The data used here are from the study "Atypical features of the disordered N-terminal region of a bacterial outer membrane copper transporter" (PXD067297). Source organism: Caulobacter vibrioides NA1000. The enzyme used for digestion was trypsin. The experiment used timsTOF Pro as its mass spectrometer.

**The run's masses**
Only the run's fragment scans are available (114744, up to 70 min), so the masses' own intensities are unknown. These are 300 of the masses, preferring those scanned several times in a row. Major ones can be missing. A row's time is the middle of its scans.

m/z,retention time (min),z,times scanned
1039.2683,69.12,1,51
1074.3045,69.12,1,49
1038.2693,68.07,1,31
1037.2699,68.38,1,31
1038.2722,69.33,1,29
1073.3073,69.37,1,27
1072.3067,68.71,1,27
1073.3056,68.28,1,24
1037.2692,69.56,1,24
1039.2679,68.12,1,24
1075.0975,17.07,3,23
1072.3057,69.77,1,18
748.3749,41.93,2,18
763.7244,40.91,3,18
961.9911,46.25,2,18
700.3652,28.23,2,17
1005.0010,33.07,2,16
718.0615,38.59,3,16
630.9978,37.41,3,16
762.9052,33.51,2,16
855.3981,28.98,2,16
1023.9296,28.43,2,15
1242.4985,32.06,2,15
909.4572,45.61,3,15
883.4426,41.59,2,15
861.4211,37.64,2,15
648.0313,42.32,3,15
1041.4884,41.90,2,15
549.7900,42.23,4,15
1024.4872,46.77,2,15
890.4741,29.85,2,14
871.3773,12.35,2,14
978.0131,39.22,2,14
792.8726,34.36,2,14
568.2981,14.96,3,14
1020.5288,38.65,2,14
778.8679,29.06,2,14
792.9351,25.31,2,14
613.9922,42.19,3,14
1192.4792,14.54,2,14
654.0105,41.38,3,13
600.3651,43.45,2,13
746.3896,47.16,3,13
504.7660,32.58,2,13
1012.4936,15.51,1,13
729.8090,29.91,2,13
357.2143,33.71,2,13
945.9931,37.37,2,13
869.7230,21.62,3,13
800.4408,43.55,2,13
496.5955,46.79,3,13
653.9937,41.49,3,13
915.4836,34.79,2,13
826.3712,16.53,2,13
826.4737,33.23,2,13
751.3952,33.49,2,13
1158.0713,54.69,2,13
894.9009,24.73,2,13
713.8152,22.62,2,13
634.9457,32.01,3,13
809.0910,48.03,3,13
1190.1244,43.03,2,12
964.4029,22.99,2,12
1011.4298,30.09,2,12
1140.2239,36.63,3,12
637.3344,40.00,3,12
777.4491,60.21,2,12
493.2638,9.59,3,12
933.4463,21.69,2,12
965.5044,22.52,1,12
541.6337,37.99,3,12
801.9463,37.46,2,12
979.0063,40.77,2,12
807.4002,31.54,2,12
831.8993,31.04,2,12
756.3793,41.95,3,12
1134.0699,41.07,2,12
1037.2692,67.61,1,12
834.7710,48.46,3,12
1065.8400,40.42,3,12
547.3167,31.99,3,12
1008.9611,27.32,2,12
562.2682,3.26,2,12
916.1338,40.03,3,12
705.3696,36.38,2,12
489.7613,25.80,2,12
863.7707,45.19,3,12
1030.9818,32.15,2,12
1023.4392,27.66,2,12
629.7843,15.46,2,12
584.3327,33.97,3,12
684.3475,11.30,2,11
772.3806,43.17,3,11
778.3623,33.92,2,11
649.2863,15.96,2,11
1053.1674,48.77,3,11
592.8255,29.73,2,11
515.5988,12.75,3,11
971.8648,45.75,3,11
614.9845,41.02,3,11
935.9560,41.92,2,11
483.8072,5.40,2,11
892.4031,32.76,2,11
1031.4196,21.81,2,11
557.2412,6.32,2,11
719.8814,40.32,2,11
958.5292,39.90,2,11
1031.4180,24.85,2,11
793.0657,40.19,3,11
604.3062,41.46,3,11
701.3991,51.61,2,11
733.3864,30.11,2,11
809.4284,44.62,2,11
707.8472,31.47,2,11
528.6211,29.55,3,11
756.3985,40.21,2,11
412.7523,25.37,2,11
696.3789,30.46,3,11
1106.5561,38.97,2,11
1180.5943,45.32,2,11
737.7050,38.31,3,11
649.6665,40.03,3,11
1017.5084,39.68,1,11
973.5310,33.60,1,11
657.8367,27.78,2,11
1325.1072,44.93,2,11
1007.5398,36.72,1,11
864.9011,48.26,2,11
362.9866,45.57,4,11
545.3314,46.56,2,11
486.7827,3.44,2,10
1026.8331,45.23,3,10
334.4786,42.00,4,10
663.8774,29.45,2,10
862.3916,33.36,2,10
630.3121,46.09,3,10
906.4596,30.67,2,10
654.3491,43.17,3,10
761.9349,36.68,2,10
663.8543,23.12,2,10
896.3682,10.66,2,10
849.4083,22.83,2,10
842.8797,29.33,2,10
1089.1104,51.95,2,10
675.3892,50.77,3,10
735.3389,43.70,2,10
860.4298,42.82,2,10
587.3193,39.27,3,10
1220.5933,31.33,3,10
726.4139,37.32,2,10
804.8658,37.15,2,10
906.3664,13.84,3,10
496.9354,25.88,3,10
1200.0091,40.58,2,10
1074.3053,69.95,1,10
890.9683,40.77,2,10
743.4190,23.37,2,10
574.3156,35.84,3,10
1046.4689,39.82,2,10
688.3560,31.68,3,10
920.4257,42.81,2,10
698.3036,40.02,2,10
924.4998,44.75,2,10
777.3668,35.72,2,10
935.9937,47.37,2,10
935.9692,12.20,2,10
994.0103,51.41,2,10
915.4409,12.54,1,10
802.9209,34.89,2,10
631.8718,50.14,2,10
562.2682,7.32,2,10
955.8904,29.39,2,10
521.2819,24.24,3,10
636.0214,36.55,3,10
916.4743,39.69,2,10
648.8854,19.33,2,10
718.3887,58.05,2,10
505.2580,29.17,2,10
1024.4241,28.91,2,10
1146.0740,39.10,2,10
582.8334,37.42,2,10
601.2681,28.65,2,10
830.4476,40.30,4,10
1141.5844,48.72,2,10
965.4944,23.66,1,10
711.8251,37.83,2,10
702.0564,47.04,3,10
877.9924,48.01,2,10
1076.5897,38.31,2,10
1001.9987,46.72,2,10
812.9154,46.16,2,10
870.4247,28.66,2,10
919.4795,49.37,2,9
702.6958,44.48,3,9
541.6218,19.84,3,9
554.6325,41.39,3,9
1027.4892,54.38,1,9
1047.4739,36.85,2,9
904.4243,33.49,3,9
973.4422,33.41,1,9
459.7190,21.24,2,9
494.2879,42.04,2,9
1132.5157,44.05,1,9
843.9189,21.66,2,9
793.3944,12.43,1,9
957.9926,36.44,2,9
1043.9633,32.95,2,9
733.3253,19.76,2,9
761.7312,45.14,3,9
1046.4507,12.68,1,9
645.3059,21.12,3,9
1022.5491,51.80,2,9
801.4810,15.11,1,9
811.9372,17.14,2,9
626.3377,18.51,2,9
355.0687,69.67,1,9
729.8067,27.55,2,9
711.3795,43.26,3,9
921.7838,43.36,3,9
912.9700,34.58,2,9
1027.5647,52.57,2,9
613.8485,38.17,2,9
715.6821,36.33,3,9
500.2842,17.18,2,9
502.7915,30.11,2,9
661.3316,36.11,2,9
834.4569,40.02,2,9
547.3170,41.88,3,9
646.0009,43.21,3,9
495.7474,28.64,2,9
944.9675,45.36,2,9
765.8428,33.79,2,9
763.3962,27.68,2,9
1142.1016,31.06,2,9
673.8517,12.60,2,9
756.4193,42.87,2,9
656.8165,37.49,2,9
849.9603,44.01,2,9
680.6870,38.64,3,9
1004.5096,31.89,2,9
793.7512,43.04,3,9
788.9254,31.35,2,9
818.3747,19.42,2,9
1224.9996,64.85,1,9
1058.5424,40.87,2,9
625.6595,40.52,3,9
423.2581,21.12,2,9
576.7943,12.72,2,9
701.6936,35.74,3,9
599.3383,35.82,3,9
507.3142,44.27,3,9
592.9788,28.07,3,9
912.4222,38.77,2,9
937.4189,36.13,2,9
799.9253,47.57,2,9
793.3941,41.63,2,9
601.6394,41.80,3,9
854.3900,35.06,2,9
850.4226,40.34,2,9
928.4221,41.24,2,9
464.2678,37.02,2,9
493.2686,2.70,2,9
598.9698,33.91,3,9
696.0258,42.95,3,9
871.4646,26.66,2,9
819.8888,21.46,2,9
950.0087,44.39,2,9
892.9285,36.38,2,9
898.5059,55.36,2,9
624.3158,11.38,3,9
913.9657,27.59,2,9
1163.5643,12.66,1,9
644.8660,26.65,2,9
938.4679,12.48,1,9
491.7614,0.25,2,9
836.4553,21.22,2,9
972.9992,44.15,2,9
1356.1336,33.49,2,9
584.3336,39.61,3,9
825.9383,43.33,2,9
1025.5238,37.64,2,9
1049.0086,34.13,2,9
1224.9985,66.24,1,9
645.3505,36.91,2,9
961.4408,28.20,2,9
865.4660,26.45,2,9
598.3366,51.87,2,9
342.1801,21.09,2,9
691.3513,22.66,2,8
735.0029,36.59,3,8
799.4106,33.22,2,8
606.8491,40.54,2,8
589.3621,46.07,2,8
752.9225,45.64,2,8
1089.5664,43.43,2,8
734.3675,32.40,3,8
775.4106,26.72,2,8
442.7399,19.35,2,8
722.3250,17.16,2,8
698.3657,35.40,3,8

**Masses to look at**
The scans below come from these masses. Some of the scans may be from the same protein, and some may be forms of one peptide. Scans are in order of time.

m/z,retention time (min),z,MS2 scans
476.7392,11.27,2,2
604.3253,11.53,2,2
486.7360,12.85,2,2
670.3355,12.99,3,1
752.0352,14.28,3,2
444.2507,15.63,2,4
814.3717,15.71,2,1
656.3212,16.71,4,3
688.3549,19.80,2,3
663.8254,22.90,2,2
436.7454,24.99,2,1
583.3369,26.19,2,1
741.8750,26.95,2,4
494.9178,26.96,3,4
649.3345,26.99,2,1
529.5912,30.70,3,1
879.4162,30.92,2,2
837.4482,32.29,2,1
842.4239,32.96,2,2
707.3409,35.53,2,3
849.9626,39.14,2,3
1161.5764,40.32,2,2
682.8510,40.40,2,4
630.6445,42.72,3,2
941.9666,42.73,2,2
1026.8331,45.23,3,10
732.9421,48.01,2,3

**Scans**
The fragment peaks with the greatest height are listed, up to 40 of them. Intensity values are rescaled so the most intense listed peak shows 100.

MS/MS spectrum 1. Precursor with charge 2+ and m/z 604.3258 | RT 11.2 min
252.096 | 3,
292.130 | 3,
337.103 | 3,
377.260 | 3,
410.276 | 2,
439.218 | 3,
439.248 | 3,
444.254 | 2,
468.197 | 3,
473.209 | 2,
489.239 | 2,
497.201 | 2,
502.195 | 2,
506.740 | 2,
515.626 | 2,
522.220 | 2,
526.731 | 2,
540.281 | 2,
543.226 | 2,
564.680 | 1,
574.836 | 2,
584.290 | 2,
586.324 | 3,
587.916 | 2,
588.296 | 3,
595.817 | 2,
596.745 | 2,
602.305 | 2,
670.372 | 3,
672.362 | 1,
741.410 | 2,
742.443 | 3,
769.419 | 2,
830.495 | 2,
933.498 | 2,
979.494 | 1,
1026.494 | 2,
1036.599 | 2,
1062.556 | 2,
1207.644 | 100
Suggested sequence: VRGAAQSVYEK
ID confidence: tentative, 60%
Next best: anything else (tentative, 40%)
From: DUF4167 domain-containing protein (CCNA_00920, A0A0H3C6N5), if the peptide is right
Annotation: 439.218 (y(3)) | 595.817 (precursor-NH3(2+)) | 670.372 (b(7)) | 769.419 (b(8)) | 1207.644 (precursor)

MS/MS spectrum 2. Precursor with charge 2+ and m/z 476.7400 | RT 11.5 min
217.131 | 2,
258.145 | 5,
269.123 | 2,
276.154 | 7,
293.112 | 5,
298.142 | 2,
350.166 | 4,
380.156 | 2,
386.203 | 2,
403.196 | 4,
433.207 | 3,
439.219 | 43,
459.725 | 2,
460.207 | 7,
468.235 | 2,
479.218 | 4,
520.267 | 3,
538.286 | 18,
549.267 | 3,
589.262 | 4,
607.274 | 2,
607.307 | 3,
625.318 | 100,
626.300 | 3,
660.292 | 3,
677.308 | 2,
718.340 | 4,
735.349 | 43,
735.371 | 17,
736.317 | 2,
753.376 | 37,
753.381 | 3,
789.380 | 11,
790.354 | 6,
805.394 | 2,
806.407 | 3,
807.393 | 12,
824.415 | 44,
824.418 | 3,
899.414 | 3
Suggested sequence: GAAQSVYEK
ID confidence: firm, 99%
From: DUF4167 domain-containing protein (CCNA_00920, A0A0H3C6N5)
Annotation: 258.145 (y(2)-H2O) | 276.154 (y(2)) | 293.112 (int YE) | 386.203 (int AQSV) | 439.219 (y(3)) | 538.286 (y(4)) | 607.307 (y(5)-H2O) | 625.318 (y(5)) | 660.292 (b(7)-NH3) | 735.371 (y(6)-H2O) | 753.376 (y(6)) | 806.407 (y(7)-H2O) | 807.393 (y(7)-NH3) | 824.415 (y(7))

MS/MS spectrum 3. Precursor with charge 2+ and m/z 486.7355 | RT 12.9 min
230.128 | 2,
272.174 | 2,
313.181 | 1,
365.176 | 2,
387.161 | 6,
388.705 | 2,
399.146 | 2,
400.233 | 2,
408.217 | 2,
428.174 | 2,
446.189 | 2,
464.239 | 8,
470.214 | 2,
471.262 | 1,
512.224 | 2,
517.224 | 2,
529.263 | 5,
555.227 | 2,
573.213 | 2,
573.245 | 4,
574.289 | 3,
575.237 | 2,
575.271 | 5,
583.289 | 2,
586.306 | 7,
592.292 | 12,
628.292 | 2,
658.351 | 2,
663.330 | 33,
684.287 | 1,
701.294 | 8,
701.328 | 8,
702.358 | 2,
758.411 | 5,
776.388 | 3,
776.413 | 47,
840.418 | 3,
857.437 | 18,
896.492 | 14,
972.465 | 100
Suggested sequence: DRDWQPR
ID confidence: firm, 98%
From: DUF4167 domain-containing protein (CCNA_00920, A0A0H3C6N5)
Annotation: 272.174 (y(2)) | 387.161 (b(3)) | 400.233 (y(3)) | 555.227 (b(4)-H2O) | 573.245 (b(4)) | 586.306 (y(4)) | 701.294 (b(5)) | 701.328 (y(5)) | 840.418 (y(6)-NH3) | 857.437 (y(6)) | 972.465 (precursor)

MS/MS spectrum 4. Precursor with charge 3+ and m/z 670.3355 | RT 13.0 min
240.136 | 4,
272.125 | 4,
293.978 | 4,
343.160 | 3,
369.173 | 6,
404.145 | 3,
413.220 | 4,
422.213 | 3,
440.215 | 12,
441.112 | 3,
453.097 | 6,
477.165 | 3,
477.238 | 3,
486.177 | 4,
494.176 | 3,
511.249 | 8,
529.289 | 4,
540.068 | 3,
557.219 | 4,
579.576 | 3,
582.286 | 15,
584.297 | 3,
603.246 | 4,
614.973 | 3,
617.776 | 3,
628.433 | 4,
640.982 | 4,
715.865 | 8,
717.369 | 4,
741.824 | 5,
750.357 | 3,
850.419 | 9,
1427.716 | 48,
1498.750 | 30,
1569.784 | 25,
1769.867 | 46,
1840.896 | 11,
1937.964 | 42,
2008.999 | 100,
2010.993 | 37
Suggested sequence: APAAEAAPASDDGEEVKKPR
ID confidence: good, 90%
From: DUF4167 domain-containing protein (CCNA_00920, A0A0H3C6N5)
Annotation: 240.136 (b(3)) | 272.125 (int AAE) | 343.160 (int AAEA) | 440.215 (b(5)) | 511.249 (b(6)) | 529.289 (y(9)(2+)) | 582.286 (b(7)) | 1427.716 (y(13)) | 1498.750 (y(14)) | 1569.784 (y(15)) | 1769.867 (y(17)) | 1840.896 (y(18)) | 1937.964 (y(19)) | 2008.999 (precursor)

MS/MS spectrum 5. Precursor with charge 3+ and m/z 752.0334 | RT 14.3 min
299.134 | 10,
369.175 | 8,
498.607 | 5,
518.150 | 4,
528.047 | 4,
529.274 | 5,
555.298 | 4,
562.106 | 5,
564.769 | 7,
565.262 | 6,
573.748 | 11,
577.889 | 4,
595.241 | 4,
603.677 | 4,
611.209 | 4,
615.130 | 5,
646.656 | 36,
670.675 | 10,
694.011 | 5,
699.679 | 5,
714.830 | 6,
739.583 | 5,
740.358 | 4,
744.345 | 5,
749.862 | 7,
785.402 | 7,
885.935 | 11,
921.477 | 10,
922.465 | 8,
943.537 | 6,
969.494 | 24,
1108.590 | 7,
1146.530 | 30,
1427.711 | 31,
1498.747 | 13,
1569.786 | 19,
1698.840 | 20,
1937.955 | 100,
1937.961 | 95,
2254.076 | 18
Compared with scan 4, the neutral mass is about 245.09 Da heavier. Shared peaks include scan 4's y(13), y(14), y(15) and y(19).
Suggested sequence: ASSAPAAEAAPASDDGEEVKKPR
ID confidence: tentative, 60%
Next best: anything else (tentative, 40%)
From: DUF4167 domain-containing protein (CCNA_00920, A0A0H3C6N5), if the peptide is right
Annotation: 299.134 (b(4)-H2O) | 369.175 (int PAAE) | 785.402 (y(15)(2+)) | 1427.711 (y(13)) | 1498.747 (y(14)) | 1569.786 (y(15)) | 1698.840 (y(16)) | 1937.955 (y(19))

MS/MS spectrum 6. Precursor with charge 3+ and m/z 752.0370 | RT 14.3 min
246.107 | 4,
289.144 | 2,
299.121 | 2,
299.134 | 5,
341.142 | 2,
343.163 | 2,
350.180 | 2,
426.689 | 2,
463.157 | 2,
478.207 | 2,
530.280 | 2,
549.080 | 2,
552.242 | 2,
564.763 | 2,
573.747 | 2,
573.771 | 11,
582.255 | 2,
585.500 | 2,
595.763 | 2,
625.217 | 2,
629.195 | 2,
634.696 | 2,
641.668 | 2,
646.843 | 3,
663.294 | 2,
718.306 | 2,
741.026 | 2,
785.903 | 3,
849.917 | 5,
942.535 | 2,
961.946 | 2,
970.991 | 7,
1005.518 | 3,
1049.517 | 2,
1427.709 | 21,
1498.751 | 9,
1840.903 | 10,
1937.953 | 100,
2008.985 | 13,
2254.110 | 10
Relative to scan 4, the neutral mass is about 245.10 Da heavier. Shared peaks include that scan's y(13), y(14), y(18) and y(19).
Suggested sequence: ASSAPAAEAAPASDDGEEVKKPR
ID confidence: good, 90%
From: DUF4167 domain-containing protein (CCNA_00920, A0A0H3C6N5)
Annotation: 246.107 (b(3)) | 299.134 (b(4)-H2O) | 343.163 (int SSAP) | 849.917 (y(16)(2+)) | 942.535 (y(8)) | 1427.709 (y(13)) | 1498.751 (y(14)) | 1840.903 (y(18)) | 1937.953 (y(19)) | 2008.985 (y(20))

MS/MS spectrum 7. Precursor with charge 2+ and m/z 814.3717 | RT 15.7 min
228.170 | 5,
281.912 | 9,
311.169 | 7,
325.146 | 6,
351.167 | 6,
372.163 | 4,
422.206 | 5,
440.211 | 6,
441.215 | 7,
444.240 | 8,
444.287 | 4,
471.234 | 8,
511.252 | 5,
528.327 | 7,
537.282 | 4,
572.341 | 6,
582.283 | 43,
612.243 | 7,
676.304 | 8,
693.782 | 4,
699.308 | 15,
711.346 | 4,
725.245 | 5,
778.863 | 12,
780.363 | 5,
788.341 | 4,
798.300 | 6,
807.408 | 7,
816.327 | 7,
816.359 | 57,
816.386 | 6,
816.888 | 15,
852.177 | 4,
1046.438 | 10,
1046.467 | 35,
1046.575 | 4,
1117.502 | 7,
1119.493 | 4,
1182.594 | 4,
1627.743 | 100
Relative to scan 4, the neutral mass is about 381.26 Da lighter. Shared peaks include that scan's b(5), b(6) and b(7). Shifted by that mass: that scan's y(13) to 1046.467 (y(10) here), y(14) to 1117.502 (y(11) here).
Suggested sequence: APAAEAAPASDDGEEVK
ID confidence: good, 85%
Next best: anything else (speculative, 15%)
From: DUF4167 domain-containing protein (CCNA_00920, A0A0H3C6N5)
Annotation: 228.170 (y(2)-H2O) | 311.169 (b(4)) | 422.206 (b(5)-H2O) | 440.211 (b(5)) | 511.252 (b(6)) | 582.283 (b(7)) | 676.304 (y(6)) | 778.863 (y(16)(2+)) | 1046.467 (y(10)) | 1117.502 (y(11)) | 1627.743 (precursor)

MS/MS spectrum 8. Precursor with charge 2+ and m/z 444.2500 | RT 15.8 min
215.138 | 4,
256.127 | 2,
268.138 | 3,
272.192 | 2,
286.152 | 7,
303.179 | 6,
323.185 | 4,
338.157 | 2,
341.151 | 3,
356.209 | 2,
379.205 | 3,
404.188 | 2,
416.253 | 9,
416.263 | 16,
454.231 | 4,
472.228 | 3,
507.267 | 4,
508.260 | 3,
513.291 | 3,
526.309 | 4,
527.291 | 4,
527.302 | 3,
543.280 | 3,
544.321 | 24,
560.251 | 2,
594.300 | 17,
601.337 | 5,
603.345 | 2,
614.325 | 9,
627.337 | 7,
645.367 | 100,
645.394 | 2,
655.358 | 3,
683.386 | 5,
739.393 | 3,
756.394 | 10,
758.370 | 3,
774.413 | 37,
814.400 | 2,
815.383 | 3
Suggested sequence: LETQLQR
ID confidence: firm, 99%
From: Glutathione S-transferase (CCNA_01182, A0A0H3C5T7)
Annotation: 215.138 (a(2)) | 286.152 (y(2)-NH3) | 303.179 (y(2)) | 323.185 (y(5)(2+)) | 416.263 (y(3)) | 454.231 (b(4)-H2O) | 526.309 (y(4)-H2O) | 527.291 (y(4)-NH3) | 544.321 (y(4)) | 645.367 (y(5)) | 756.394 (y(6)-H2O) | 774.413 (y(6))

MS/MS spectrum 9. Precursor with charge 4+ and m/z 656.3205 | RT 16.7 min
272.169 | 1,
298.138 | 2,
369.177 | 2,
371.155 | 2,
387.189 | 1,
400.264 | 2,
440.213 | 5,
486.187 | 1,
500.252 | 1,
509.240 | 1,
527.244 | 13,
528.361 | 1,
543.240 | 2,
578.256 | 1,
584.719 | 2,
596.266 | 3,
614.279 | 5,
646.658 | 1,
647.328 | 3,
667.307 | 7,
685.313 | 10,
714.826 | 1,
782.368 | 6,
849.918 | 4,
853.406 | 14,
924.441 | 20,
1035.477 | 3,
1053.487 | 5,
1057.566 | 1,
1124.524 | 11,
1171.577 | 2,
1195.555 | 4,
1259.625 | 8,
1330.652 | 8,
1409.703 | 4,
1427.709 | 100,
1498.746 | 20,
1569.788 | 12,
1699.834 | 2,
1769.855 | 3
Compared with scan 6, the neutral mass is about 368.16 Da heavier. The peaks in common include scan 6's y(13), y(14) and y(16)(2+). Shifted by that mass: scan 6's b(3) to 614.279 (b(7) here).
Suggested sequence: APEAASSAPAAEAAPASDDGEEVKKPR
ID confidence: good, 90%
Next best: PAEAASSAPAAEAAPASDDGEEVKKPR (speculative, 5%)
Two adjacent residues could be the other way round.
From: DUF4167 domain-containing protein (CCNA_00920, A0A0H3C6N5)
Annotation (first sequence): 272.169 (y(2)) | 298.138 (b(3)) | 369.177 (b(4)) | 371.155 (int PASD) | 400.264 (y(3)) | 440.213 (b(5)) | 500.252 (y(14)(3+)) | 509.240 (b(6)-H2O) | 527.244 (b(6)) | 528.361 (y(4)) | 543.240 (int PEAASS) | 596.266 (b(7)-H2O) | 614.279 (b(7)) | 646.658 (y(19)(3+)) | 667.307 (b(8)-H2O) | 685.313 (b(8)) | 782.368 (b(9)) | 849.918 (y(16)(2+)) | 853.406 (b(10)) | 924.441 (b(11)) | 1035.477 (b(12)-H2O) | 1053.487 (b(12)) | 1057.566 (y(9)) | 1124.524 (b(13)) | 1195.555 (b(14)) | 1259.625 (y(11)) | 1330.652 (y(12)) | 1409.703 (y(13)-H2O) | 1427.709 (y(13)) | 1498.746 (y(14)) | 1569.788 (y(15)) | 1769.855 (y(17))

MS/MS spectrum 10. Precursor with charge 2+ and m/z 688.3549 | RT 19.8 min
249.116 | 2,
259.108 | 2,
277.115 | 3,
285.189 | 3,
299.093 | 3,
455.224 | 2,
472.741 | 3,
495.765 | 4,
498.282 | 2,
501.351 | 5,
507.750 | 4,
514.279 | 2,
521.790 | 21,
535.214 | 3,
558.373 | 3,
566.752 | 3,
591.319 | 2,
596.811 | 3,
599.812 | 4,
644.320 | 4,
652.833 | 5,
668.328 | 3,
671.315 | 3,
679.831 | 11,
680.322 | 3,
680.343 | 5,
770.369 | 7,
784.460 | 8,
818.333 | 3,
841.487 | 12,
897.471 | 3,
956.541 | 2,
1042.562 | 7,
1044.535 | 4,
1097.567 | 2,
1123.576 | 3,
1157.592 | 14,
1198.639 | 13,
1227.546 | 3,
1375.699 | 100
Suggested sequence: AFDSNGPEGVKVR
ID confidence: firm, 99%
From: DUF4167 domain-containing protein (CCNA_00920, A0A0H3C6N5)
Annotation: 501.351 (y(4)) | 521.790 (y(10)(2+)) | 535.214 (b(5)) | 558.373 (y(5)) | 644.320 (y(12)-NH3(2+)) | 652.833 (y(12)(2+)) | 784.460 (y(7)) | 818.333 (b(8)) | 841.487 (y(8)) | 1042.562 (y(10)) | 1157.592 (y(11)) | 1375.699 (precursor)

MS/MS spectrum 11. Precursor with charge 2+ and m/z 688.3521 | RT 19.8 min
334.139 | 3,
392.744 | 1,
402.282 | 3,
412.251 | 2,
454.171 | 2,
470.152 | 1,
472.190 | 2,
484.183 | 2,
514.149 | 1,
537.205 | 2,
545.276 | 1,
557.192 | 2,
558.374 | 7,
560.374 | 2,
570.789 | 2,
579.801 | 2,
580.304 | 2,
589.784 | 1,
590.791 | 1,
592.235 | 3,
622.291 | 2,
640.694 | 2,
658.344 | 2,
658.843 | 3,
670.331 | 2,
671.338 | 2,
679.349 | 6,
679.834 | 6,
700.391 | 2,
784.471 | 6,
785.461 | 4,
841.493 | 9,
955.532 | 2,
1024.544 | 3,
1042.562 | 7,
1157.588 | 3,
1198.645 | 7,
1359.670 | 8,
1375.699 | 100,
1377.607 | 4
The same precursor as scan 10 and at about the same time. Recurring here: that scan's y(5), y(7), y(8), y(10) and y(11).
Suggested sequence: AFDSNGPEGVKVR
ID confidence: firm, 99%
From: DUF4167 domain-containing protein (CCNA_00920, A0A0H3C6N5)
Annotation: 334.139 (b(3)) | 392.744 (y(7)(2+)) | 402.282 (y(3)) | 558.374 (y(5)) | 570.789 (y(11)-NH3(2+)) | 592.235 (b(6)) | 679.349 (precursor-H2O(2+)) | 679.834 (precursor-NH3(2+)) | 784.471 (y(7)) | 841.493 (y(8)) | 955.532 (y(9)) | 1024.544 (y(10)-H2O) | 1042.562 (y(10)) | 1157.588 (y(11)) | 1375.699 (precursor)

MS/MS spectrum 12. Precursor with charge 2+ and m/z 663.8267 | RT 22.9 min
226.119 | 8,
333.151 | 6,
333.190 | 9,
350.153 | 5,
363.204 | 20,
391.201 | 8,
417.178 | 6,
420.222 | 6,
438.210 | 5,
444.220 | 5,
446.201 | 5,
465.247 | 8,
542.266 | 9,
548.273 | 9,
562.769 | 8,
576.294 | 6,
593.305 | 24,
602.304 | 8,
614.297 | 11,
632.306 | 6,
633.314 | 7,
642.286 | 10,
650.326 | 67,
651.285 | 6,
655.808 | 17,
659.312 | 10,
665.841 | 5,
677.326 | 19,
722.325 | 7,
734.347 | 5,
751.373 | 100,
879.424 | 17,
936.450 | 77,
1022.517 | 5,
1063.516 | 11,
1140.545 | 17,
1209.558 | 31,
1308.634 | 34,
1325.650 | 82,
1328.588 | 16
Suggested sequence: VSGFGQTGPYASR
ID confidence: firm, 99%
From: CoA-transferase family III protein (CCNA_03677, A0A0H3CE04)
Annotation: 226.119 (b(3)-H2O) | 333.190 (y(3)) | 363.204 (a(4)) | 391.201 (b(4)) | 542.266 (y(10)(2+)) | 593.305 (y(5)) | 614.297 (y(12)(2+)) | 650.326 (y(6)) | 659.312 (b(7)-H2O) | 677.326 (b(7)) | 734.347 (b(8)) | 751.373 (y(7)) | 879.424 (y(8)) | 936.450 (y(9)) | 1140.545 (y(11)) | 1209.558 (y(12)-H2O)

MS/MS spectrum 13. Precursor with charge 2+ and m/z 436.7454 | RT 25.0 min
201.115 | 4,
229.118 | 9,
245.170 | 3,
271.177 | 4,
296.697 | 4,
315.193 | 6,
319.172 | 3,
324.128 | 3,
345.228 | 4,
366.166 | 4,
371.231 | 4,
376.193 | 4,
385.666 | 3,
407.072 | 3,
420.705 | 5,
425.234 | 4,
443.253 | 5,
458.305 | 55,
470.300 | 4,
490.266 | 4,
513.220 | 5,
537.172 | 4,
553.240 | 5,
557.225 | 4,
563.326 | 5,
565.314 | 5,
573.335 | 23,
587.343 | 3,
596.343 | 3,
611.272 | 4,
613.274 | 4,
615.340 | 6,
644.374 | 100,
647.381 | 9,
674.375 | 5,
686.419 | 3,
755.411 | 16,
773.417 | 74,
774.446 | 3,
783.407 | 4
Suggested sequence: VEADLGIR
ID confidence: firm, 99%
From: Glutathione S-transferase (CCNA_01182, A0A0H3C5T7)
Annotation: 229.118 (b(2)) | 271.177 (y(2)-NH3) | 345.228 (y(3)) | 458.305 (y(4)) | 573.335 (y(5)) | 644.374 (y(6)) | 755.411 (y(7)-H2O) | 773.417 (y(7))

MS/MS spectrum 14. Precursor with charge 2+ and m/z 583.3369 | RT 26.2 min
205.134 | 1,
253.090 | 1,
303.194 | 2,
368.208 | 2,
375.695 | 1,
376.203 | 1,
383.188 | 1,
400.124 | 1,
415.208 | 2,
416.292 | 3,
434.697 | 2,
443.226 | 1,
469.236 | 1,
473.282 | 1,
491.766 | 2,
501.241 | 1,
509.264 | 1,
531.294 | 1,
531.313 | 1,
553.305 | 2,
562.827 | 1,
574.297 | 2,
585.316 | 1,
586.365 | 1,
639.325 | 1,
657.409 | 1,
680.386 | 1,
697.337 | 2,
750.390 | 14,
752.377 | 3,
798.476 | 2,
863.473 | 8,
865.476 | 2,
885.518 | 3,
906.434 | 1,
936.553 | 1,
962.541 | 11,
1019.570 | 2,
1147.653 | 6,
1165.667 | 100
Suggested sequence: PNRPVADIVGK
ID confidence: firm, 99%
From: DUF4167 domain-containing protein (CCNA_00920, A0A0H3C6N5)
Annotation: 368.208 (b(3)) | 375.695 (b(7)(2+)) | 416.292 (y(4)) | 531.313 (y(5)) | 585.316 (y(6)-NH3) | 750.390 (b(7)) | 798.476 (y(8)) | 863.473 (b(8)) | 936.553 (y(9)-H2O) | 962.541 (b(9)) | 1019.570 (b(10)) | 1165.667 (precursor)

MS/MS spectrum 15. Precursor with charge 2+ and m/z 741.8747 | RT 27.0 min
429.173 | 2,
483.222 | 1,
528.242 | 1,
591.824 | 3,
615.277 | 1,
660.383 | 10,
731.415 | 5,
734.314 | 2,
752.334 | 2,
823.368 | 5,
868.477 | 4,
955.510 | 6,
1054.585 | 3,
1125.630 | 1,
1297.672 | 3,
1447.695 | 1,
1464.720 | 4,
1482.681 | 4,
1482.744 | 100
Suggested sequence: GQDGAVSHAPAFLGR
ID confidence: firm, 99%
From: DUF4167 domain-containing protein (CCNA_00920, A0A0H3C6N5)
Annotation: 429.173 (b(5)) | 528.242 (b(6)) | 591.824 (y(12)(2+)) | 615.277 (b(7)) | 660.383 (y(6)) | 731.415 (y(7)) | 734.314 (b(8)-H2O) | 752.334 (b(8)) | 823.368 (b(9)) | 868.477 (y(8)) | 955.510 (y(9)) | 1054.585 (y(10)) | 1125.630 (y(11)) | 1297.672 (y(13)) | 1482.744 (precursor)

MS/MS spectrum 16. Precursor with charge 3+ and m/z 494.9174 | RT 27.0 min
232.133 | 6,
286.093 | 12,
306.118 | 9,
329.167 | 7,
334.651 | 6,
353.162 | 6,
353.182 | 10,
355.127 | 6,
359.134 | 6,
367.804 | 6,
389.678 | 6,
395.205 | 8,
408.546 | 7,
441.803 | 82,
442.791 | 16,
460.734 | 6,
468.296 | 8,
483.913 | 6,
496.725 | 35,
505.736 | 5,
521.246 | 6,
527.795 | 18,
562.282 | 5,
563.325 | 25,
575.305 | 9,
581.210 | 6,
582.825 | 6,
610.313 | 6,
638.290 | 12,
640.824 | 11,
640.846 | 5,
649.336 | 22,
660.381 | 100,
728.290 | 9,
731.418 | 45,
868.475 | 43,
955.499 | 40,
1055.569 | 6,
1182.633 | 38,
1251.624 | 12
The same neutral mass as scan 15, at another charge and at about the same time. Shared peaks include scan 15's y(6), y(7), y(8) and y(9).
Suggested sequence: GQDGAVSHAPAFLGR
ID confidence: firm, 99%
From: DUF4167 domain-containing protein (CCNA_00920, A0A0H3C6N5)
Annotation: 395.205 (int AVSH) | 527.795 (y(10)(2+)) | 563.325 (y(5)) | 582.825 (y(12)-H2O(2+)) | 640.824 (y(13)-NH3(2+)) | 649.336 (y(13)(2+)) | 660.381 (y(6)) | 731.418 (y(7)) | 868.475 (y(8)) | 955.499 (y(9)) | 1182.633 (y(12)) | 1251.624 (b(13))

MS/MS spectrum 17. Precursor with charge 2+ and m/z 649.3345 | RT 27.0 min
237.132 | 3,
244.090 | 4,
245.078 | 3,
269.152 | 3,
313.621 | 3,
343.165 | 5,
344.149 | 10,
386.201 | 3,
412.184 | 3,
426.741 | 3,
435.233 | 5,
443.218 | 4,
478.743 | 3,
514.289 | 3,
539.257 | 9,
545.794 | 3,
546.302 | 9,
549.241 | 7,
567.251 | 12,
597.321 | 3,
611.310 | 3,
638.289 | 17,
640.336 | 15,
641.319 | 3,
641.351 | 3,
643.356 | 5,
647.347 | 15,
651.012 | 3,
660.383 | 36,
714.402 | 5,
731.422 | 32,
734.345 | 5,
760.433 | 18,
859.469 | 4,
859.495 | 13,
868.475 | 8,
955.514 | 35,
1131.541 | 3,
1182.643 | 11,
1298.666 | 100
Against scan 16, the neutral mass is about 185.08 Da lighter. The peaks in common include that scan's y(6), y(7), y(8), y(9) and y(12).
Suggested sequence: DGAVSHAPAFLGR
ID confidence: firm, 99%
From: DUF4167 domain-containing protein (CCNA_00920, A0A0H3C6N5)
Annotation: 244.090 (b(3)) | 343.165 (b(4)) | 412.184 (b(5)-H2O) | 539.257 (a(6)) | 546.302 (y(5)-NH3) | 549.241 (b(6)-H2O) | 567.251 (b(6)) | 638.289 (b(7)) | 640.336 (precursor-H2O(2+)) | 643.356 (y(6)-NH3) | 660.383 (y(6)) | 714.402 (y(7)-NH3) | 731.422 (y(7)) | 868.475 (y(8)) | 955.514 (y(9)) | 1182.643 (y(12))

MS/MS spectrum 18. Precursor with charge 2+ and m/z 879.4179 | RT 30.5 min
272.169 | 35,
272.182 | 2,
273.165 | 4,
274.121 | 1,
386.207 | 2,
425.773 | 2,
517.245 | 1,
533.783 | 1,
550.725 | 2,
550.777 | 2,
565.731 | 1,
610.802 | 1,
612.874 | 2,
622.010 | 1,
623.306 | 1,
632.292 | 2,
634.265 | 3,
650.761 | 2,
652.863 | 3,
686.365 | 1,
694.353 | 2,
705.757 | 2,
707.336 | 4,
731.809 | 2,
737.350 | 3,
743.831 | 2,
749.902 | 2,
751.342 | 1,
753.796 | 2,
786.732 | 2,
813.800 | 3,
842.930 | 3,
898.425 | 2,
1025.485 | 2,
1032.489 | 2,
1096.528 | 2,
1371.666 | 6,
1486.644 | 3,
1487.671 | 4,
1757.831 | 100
Suggested sequence: LC[+57.0215]ELMGRPDLADDPR
ID confidence: good, 90%
From: CoA-transferase family III protein (CCNA_03677, A0A0H3CE04)
Annotation: 272.169 (y(2)) | 274.121 (b(2)) | 743.831 (b(13)(2+)) | 898.425 (y(8)) | 1486.644 (b(13)) | 1757.831 (precursor)

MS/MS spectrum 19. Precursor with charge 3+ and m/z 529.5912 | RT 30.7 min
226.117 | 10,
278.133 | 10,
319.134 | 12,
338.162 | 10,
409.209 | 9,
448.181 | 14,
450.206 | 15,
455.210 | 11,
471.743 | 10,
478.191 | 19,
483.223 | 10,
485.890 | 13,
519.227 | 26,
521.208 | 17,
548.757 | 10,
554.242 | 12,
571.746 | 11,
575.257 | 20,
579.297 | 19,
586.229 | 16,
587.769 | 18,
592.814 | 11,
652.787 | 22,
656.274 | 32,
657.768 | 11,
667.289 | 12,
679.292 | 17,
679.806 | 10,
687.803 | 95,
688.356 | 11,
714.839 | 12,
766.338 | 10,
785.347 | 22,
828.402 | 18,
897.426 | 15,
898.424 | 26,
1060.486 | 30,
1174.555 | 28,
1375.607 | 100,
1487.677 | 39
Suggested sequence: VLAENYLQHAEHY
ID confidence: firm, 99%
From: DUF4167 domain-containing protein (CCNA_00920, A0A0H3C6N5)
Annotation: 319.134 (y(2)) | 448.181 (y(3)) | 478.191 (int AENY) | 519.227 (y(4)) | 587.769 (y(9)(2+)) | 656.274 (y(5)) | 679.292 (y(11)-NH3(2+)) | 687.803 (y(11)(2+)) | 766.338 (y(6)-H2O) | 897.426 (y(7)) | 1060.486 (y(8)) | 1487.677 (y(12))

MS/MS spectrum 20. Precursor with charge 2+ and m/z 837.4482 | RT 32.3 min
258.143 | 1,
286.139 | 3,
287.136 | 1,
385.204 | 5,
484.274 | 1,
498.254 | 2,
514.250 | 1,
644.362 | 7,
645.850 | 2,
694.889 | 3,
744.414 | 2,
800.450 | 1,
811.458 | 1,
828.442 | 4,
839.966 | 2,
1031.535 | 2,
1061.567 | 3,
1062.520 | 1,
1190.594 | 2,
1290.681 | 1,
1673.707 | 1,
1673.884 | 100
Suggested sequence: ADVVVENFRPGTLEK
ID confidence: firm, 99%
From: CoA-transferase family III protein (CCNA_03677, A0A0H3CE04)
Annotation: 258.143 (a(3)) | 286.139 (b(3)) | 385.204 (b(4)) | 484.274 (b(5)) | 498.254 (int PGTLE) | 644.362 (y(6)) | 694.889 (y(12)(2+)) | 744.414 (y(13)(2+)) | 800.450 (y(7)) | 828.442 (precursor-H2O(2+)) | 1061.567 (y(9)) | 1190.594 (y(10)) | 1673.884 (precursor)

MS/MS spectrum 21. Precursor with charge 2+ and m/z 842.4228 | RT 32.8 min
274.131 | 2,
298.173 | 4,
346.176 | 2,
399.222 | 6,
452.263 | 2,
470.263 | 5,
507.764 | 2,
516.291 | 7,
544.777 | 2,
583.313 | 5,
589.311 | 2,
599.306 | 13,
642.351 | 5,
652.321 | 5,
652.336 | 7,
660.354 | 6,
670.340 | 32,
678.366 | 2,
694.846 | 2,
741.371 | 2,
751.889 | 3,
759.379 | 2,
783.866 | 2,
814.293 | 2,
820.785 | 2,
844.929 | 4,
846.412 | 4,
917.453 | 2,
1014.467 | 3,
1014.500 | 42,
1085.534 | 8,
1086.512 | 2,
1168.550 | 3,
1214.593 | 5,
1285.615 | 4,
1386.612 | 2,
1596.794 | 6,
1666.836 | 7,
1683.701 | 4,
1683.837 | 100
Suggested sequence: SPLTAEAPAGEGSPMLR
ID confidence: firm, 99%
From: DUF4167 domain-containing protein (CCNA_00920, A0A0H3C6N5)
Annotation: 298.173 (b(3)) | 399.222 (b(4)) | 470.263 (b(5)) | 507.764 (y(10)(2+)) | 516.291 (y(4)) | 599.306 (b(6)) | 642.351 (y(6)-H2O) | 652.336 (b(7)-H2O) | 660.354 (y(6)) | 670.340 (b(7)) | 741.371 (y(15)-H2O(2+)) | 846.412 (y(8)) | 917.453 (y(9)) | 1014.500 (y(10)) | 1085.534 (y(11)) | 1168.550 (b(13)) | 1214.593 (y(12)) | 1285.615 (y(13)) | 1596.794 (y(16)) | 1683.837 (precursor)

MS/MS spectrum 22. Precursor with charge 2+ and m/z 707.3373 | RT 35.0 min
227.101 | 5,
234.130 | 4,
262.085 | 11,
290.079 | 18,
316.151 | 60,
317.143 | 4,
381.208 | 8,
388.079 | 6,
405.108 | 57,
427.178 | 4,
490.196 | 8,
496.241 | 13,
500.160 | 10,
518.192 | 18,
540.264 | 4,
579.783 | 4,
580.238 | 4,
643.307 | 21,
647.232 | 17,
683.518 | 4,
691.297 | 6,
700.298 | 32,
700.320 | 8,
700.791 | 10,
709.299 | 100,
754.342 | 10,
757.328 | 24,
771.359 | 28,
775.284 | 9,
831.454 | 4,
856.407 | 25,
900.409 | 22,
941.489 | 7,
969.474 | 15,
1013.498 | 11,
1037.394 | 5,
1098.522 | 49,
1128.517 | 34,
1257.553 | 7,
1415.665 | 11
Suggested sequence: GERDPMAVIEPEA
ID confidence: good, 85%
Next best: anything else (speculative, 15%)
From: DUF4167 domain-containing protein (CCNA_00920, A0A0H3C6N5)
Annotation: 316.151 (y(3)) | 427.178 (y(4)-H2O) | 540.264 (y(5)-H2O) | 757.328 (b(7)) | 856.407 (b(8)) | 941.489 (a(9)) | 969.474 (b(9)) | 1098.522 (b(10))

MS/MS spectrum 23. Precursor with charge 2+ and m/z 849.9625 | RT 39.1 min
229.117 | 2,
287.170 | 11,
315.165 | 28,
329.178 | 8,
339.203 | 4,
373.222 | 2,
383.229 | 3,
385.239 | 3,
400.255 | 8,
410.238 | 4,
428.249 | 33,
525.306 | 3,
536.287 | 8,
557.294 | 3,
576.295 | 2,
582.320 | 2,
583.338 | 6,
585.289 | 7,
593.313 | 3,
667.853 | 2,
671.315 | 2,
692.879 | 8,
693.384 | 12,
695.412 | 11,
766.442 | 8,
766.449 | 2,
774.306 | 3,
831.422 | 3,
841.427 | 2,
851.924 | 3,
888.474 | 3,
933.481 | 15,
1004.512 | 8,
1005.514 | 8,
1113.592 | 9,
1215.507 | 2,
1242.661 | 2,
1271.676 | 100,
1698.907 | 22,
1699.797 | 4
Suggested sequence: SGAVLPGIAPSNVYPTR
ID confidence: firm, 99%
From: CoA-transferase family III protein (CCNA_03677, A0A0H3CE04)
Annotation: 287.170 (a(4)) | 315.165 (b(4)) | 339.203 (int PGIA) | 373.222 (y(3)) | 400.255 (a(5)) | 410.238 (b(5)-H2O) | 428.249 (b(5)) | 525.306 (b(6)) | 536.287 (y(4)) | 582.320 (b(7)) | 692.879 (y(13)(2+)) | 693.384 (y(13)(2+) iso1) | 695.412 (b(8)) | 766.449 (b(9)) | 933.481 (y(8)) | 1004.512 (y(9)) | 1005.514 (y(9) iso1) | 1271.676 (y(12))

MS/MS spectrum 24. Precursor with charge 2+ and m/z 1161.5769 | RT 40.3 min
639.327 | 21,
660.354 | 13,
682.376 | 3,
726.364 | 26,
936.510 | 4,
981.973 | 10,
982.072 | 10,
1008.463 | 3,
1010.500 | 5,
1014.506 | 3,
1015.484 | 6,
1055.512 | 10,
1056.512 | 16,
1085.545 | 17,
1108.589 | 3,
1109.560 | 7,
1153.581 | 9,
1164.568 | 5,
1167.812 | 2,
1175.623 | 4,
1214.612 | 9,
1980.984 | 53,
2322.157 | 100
Relative to scan 21, this peptide measures about 638.31 Da heavier. Recurring here: scan 21's y(6), y(10) and y(11). Shifted by that mass: that scan's b(5) to 1108.589 (b(11) here).
Suggested sequence: VIEPEASPLTAEAPAGEGSPMLR
ID confidence: good, 90%
From: DUF4167 domain-containing protein (CCNA_00920, A0A0H3C6N5)
Annotation: 639.327 (b(6)) | 660.354 (y(6)) | 726.364 (b(7)) | 936.510 (b(9)) | 981.973 (y(20)-H2O(2+)) | 1014.506 (y(10)) | 1055.512 (y(21)(2+)) | 1085.545 (y(11)) | 1108.589 (b(11)) | 1980.984 (y(20)) | 2322.157 (precursor)

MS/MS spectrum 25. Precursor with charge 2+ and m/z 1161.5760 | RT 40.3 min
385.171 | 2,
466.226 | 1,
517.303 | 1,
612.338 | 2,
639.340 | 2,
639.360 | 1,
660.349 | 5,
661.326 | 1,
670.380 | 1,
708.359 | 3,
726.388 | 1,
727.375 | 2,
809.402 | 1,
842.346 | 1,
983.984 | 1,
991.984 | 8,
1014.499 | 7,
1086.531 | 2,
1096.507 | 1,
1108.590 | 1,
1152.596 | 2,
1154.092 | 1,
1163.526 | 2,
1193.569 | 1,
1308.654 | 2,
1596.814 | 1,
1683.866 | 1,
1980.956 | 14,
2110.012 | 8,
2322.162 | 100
The same precursor as scan 24 and at about the same time. The peaks in common include that scan's b(6), b(11), y(6), y(10) and y(20).
Suggested sequence: VIEPEASPLTAEAPAGEGSPMLR
ID confidence: good, 90%
From: DUF4167 domain-containing protein (CCNA_00920, A0A0H3C6N5)
Annotation: 385.171 (int PEAS) | 639.340 (b(6)) | 660.349 (y(6)) | 708.359 (b(7)-H2O) | 1014.499 (y(10)) | 1108.590 (b(11)) | 1152.596 (precursor-H2O(2+)) | 1308.654 (b(13)) | 1596.814 (y(16)) | 1683.866 (y(17)) | 1980.956 (y(20)) | 2110.012 (y(21)) | 2322.162 (precursor)

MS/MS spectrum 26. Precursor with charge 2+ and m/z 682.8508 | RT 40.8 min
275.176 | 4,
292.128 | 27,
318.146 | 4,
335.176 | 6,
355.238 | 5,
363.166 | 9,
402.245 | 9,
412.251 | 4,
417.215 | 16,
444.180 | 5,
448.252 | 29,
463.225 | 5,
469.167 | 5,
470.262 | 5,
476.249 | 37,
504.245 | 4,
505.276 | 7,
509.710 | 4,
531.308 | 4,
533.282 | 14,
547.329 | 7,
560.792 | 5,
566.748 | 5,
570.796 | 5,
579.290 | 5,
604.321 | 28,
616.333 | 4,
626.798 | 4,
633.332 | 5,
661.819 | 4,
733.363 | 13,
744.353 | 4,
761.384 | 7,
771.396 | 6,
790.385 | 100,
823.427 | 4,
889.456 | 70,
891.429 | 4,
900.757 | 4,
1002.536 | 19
Suggested sequence: AGYALVGEAMGGLR
ID confidence: firm, 99%
From: CoA-transferase family III protein (CCNA_03677, A0A0H3CE04)
Annotation: 292.128 (b(3)) | 363.166 (b(4)) | 402.245 (y(4)) | 448.252 (a(5)) | 476.249 (b(5)) | 533.282 (y(5)) | 604.321 (y(6)) | 733.363 (y(7)) | 761.384 (b(8)) | 790.385 (y(8)) | 889.456 (y(9)) | 1002.536 (y(10))

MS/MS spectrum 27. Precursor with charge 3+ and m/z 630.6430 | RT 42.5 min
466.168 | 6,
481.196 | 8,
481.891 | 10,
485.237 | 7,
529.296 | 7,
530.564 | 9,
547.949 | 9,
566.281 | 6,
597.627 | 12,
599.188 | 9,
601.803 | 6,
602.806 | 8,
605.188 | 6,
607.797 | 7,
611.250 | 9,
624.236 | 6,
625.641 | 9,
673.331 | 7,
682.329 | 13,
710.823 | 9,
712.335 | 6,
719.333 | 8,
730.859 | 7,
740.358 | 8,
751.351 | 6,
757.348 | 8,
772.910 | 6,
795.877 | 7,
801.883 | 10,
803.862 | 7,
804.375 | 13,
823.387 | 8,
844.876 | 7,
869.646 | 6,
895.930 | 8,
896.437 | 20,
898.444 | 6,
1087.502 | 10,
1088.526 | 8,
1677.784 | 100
Suggested sequence: VLAENYLQHAEHYFR
ID confidence: good, 90%
From: DUF4167 domain-containing protein (CCNA_00920, A0A0H3C6N5)
Annotation: 597.627 (y(14)(3+)) | 682.329 (y(10)(2+)) | 751.351 (y(5)) | 804.375 (y(6)-H2O) | 895.930 (y(14)(2+)) | 1087.502 (y(8)) | 1677.784 (y(13))

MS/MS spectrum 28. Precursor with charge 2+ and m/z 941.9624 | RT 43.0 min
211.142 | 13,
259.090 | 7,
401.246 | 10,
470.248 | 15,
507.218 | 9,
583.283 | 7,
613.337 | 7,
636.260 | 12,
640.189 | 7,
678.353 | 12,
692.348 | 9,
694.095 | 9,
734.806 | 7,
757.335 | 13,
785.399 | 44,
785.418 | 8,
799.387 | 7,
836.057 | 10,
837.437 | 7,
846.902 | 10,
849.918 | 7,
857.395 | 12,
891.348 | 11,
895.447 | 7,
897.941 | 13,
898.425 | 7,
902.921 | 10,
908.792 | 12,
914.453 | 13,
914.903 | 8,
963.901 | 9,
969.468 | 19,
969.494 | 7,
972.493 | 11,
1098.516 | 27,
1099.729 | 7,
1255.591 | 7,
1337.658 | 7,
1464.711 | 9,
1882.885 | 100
Compared with scan 22, the neutral mass is about 469.25 Da heavier. The peaks in common include scan 22's b(7), b(9) and b(10). Moved by the same mass: that scan's y(3) to 785.399 (y(8) here).
Suggested sequence: GERDPMAVIEPEASPLTA
ID confidence: fair, 75%
Next best: anything else (speculative, 25%)
From: DUF4167 domain-containing protein (CCNA_00920, A0A0H3C6N5), if the peptide is right
Annotation: 401.246 (y(4)) | 757.335 (b(7)) | 785.399 (y(8)) | 846.902 (b(16)(2+)) | 914.453 (y(9)) | 969.494 (b(9)) | 1098.516 (b(10)) | 1464.711 (b(14)-H2O)

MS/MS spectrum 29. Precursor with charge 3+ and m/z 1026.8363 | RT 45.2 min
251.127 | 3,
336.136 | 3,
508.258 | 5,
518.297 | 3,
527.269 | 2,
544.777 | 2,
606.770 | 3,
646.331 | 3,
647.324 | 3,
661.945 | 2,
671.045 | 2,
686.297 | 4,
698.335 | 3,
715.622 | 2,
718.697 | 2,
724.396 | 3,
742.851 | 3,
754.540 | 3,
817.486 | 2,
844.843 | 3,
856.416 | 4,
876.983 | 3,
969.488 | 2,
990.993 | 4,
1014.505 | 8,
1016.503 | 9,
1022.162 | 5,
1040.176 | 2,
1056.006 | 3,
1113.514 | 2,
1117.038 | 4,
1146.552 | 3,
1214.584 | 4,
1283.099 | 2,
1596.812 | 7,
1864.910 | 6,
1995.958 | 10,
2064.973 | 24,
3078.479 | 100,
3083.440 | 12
Against scan 25, this peptide measures about 756.35 Da heavier. The peaks in common include scan 25's y(10) and y(16). Moved by the same mass: that scan's b(11) to 1864.910 (b(18) here), b(13) to 2064.973 (b(20) here).
Suggested sequence: GERDPMAVIEPEASPLTAEAPAGEGSPMLR
ID confidence: good, 90%
From: DUF4167 domain-containing protein (CCNA_00920, A0A0H3C6N5)
Annotation: 686.297 (b(6)) | 698.335 (b(13)(2+)) | 969.488 (b(9)) | 990.993 (y(20)(2+)) | 1014.505 (y(10)) | 1117.038 (b(22)(2+)) | 1214.584 (y(12)) | 1596.812 (y(16)) | 1864.910 (b(18)) | 2064.973 (b(20)) | 3078.479 (precursor)

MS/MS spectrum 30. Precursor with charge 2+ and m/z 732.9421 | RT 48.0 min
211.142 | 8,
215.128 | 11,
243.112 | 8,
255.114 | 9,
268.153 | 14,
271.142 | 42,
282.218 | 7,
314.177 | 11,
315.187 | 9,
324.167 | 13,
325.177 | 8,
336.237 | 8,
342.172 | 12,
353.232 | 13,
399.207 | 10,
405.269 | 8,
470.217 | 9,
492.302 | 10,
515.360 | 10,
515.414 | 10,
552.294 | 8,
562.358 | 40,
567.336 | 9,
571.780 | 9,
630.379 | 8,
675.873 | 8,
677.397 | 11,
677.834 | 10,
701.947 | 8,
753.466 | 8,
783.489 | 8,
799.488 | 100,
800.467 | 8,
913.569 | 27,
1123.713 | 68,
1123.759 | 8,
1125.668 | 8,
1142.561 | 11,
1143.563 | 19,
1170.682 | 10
Suggested sequence: unassigned

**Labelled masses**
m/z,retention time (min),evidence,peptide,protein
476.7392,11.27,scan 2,GAAQSVYEK,DUF4167 domain-containing protein (A0A0H3C6N5)
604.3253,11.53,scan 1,VRGAAQSVYEK (uncertain),"DUF4167 domain-containing protein (A0A0H3C6N5), if the peptide is right"
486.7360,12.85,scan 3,DRDWQPR,DUF4167 domain-containing protein (A0A0H3C6N5)
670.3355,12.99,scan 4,APAAEAAPASDDGEEVKKPR,DUF4167 domain-containing protein (A0A0H3C6N5)
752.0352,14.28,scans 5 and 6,ASSAPAAEAAPASDDGEEVKKPR,DUF4167 domain-containing protein (A0A0H3C6N5)
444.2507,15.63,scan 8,LETQLQR,Glutathione S-transferase (A0A0H3C5T7)
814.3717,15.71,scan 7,APAAEAAPASDDGEEVK,DUF4167 domain-containing protein (A0A0H3C6N5)
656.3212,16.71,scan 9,APEAASSAPAAEAAPASDDGEEVKKPR,DUF4167 domain-containing protein (A0A0H3C6N5)
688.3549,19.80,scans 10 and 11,AFDSNGPEGVKVR,DUF4167 domain-containing protein (A0A0H3C6N5)
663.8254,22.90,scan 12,VSGFGQTGPYASR,CoA-transferase family III protein (A0A0H3CE04)
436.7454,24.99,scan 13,VEADLGIR,Glutathione S-transferase (A0A0H3C5T7)
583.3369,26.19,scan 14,PNRPVADIVGK,DUF4167 domain-containing protein (A0A0H3C6N5)
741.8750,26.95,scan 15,GQDGAVSHAPAFLGR,DUF4167 domain-containing protein (A0A0H3C6N5)
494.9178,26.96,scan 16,GQDGAVSHAPAFLGR,DUF4167 domain-containing protein (A0A0H3C6N5)
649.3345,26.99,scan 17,DGAVSHAPAFLGR,DUF4167 domain-containing protein (A0A0H3C6N5)
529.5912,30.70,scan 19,VLAENYLQHAEHY,DUF4167 domain-containing protein (A0A0H3C6N5)
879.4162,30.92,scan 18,LC[+57.0215]ELMGRPDLADDPR,CoA-transferase family III protein (A0A0H3CE04)
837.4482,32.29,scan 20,ADVVVENFRPGTLEK,CoA-transferase family III protein (A0A0H3CE04)
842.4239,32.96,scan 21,SPLTAEAPAGEGSPMLR,DUF4167 domain-containing protein (A0A0H3C6N5)
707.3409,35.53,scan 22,GERDPMAVIEPEA,DUF4167 domain-containing protein (A0A0H3C6N5)
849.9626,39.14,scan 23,SGAVLPGIAPSNVYPTR,CoA-transferase family III protein (A0A0H3CE04)
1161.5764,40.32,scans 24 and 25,VIEPEASPLTAEAPAGEGSPMLR,DUF4167 domain-containing protein (A0A0H3C6N5)
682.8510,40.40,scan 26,AGYALVGEAMGGLR,CoA-transferase family III protein (A0A0H3CE04)
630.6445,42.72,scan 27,VLAENYLQHAEHYFR,DUF4167 domain-containing protein (A0A0H3C6N5)
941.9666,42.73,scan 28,GERDPMAVIEPEASPLTA (uncertain),"DUF4167 domain-containing protein (A0A0H3C6N5), if the peptide is right"
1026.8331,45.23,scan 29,GERDPMAVIEPEASPLTAEAPAGEGSPMLR,DUF4167 domain-containing protein (A0A0H3C6N5)
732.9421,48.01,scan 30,unknown,-

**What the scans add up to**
- Scans 2, 3, 4, 6, 7, 9, 10, 11, 14, 15, 16, 17, 19, 21, 22, 24, 25, 27 and 29: 16 peptides of DUF4167 domain-containing protein (CCNA_00920, A0A0H3C6N5). These scans cover residues 31-52, 67-81, 88-98, 265-316 and 321-347 of its 370 residues. Scans 1, 5 and 28 may belong here too.
- Scans 8 and 13: 2 peptides of Glutathione S-transferase (CCNA_01182, A0A0H3C5T7). These scans cover residues 141-147 and 190-197 of its 197 residues.
- Scans 12, 18, 20, 23 and 26: 5 peptides of CoA-transferase family III protein (CCNA_03677, A0A0H3CE04). These scans cover residues 95-109, 129-155, 230-246 and 264-278 of its 403 residues.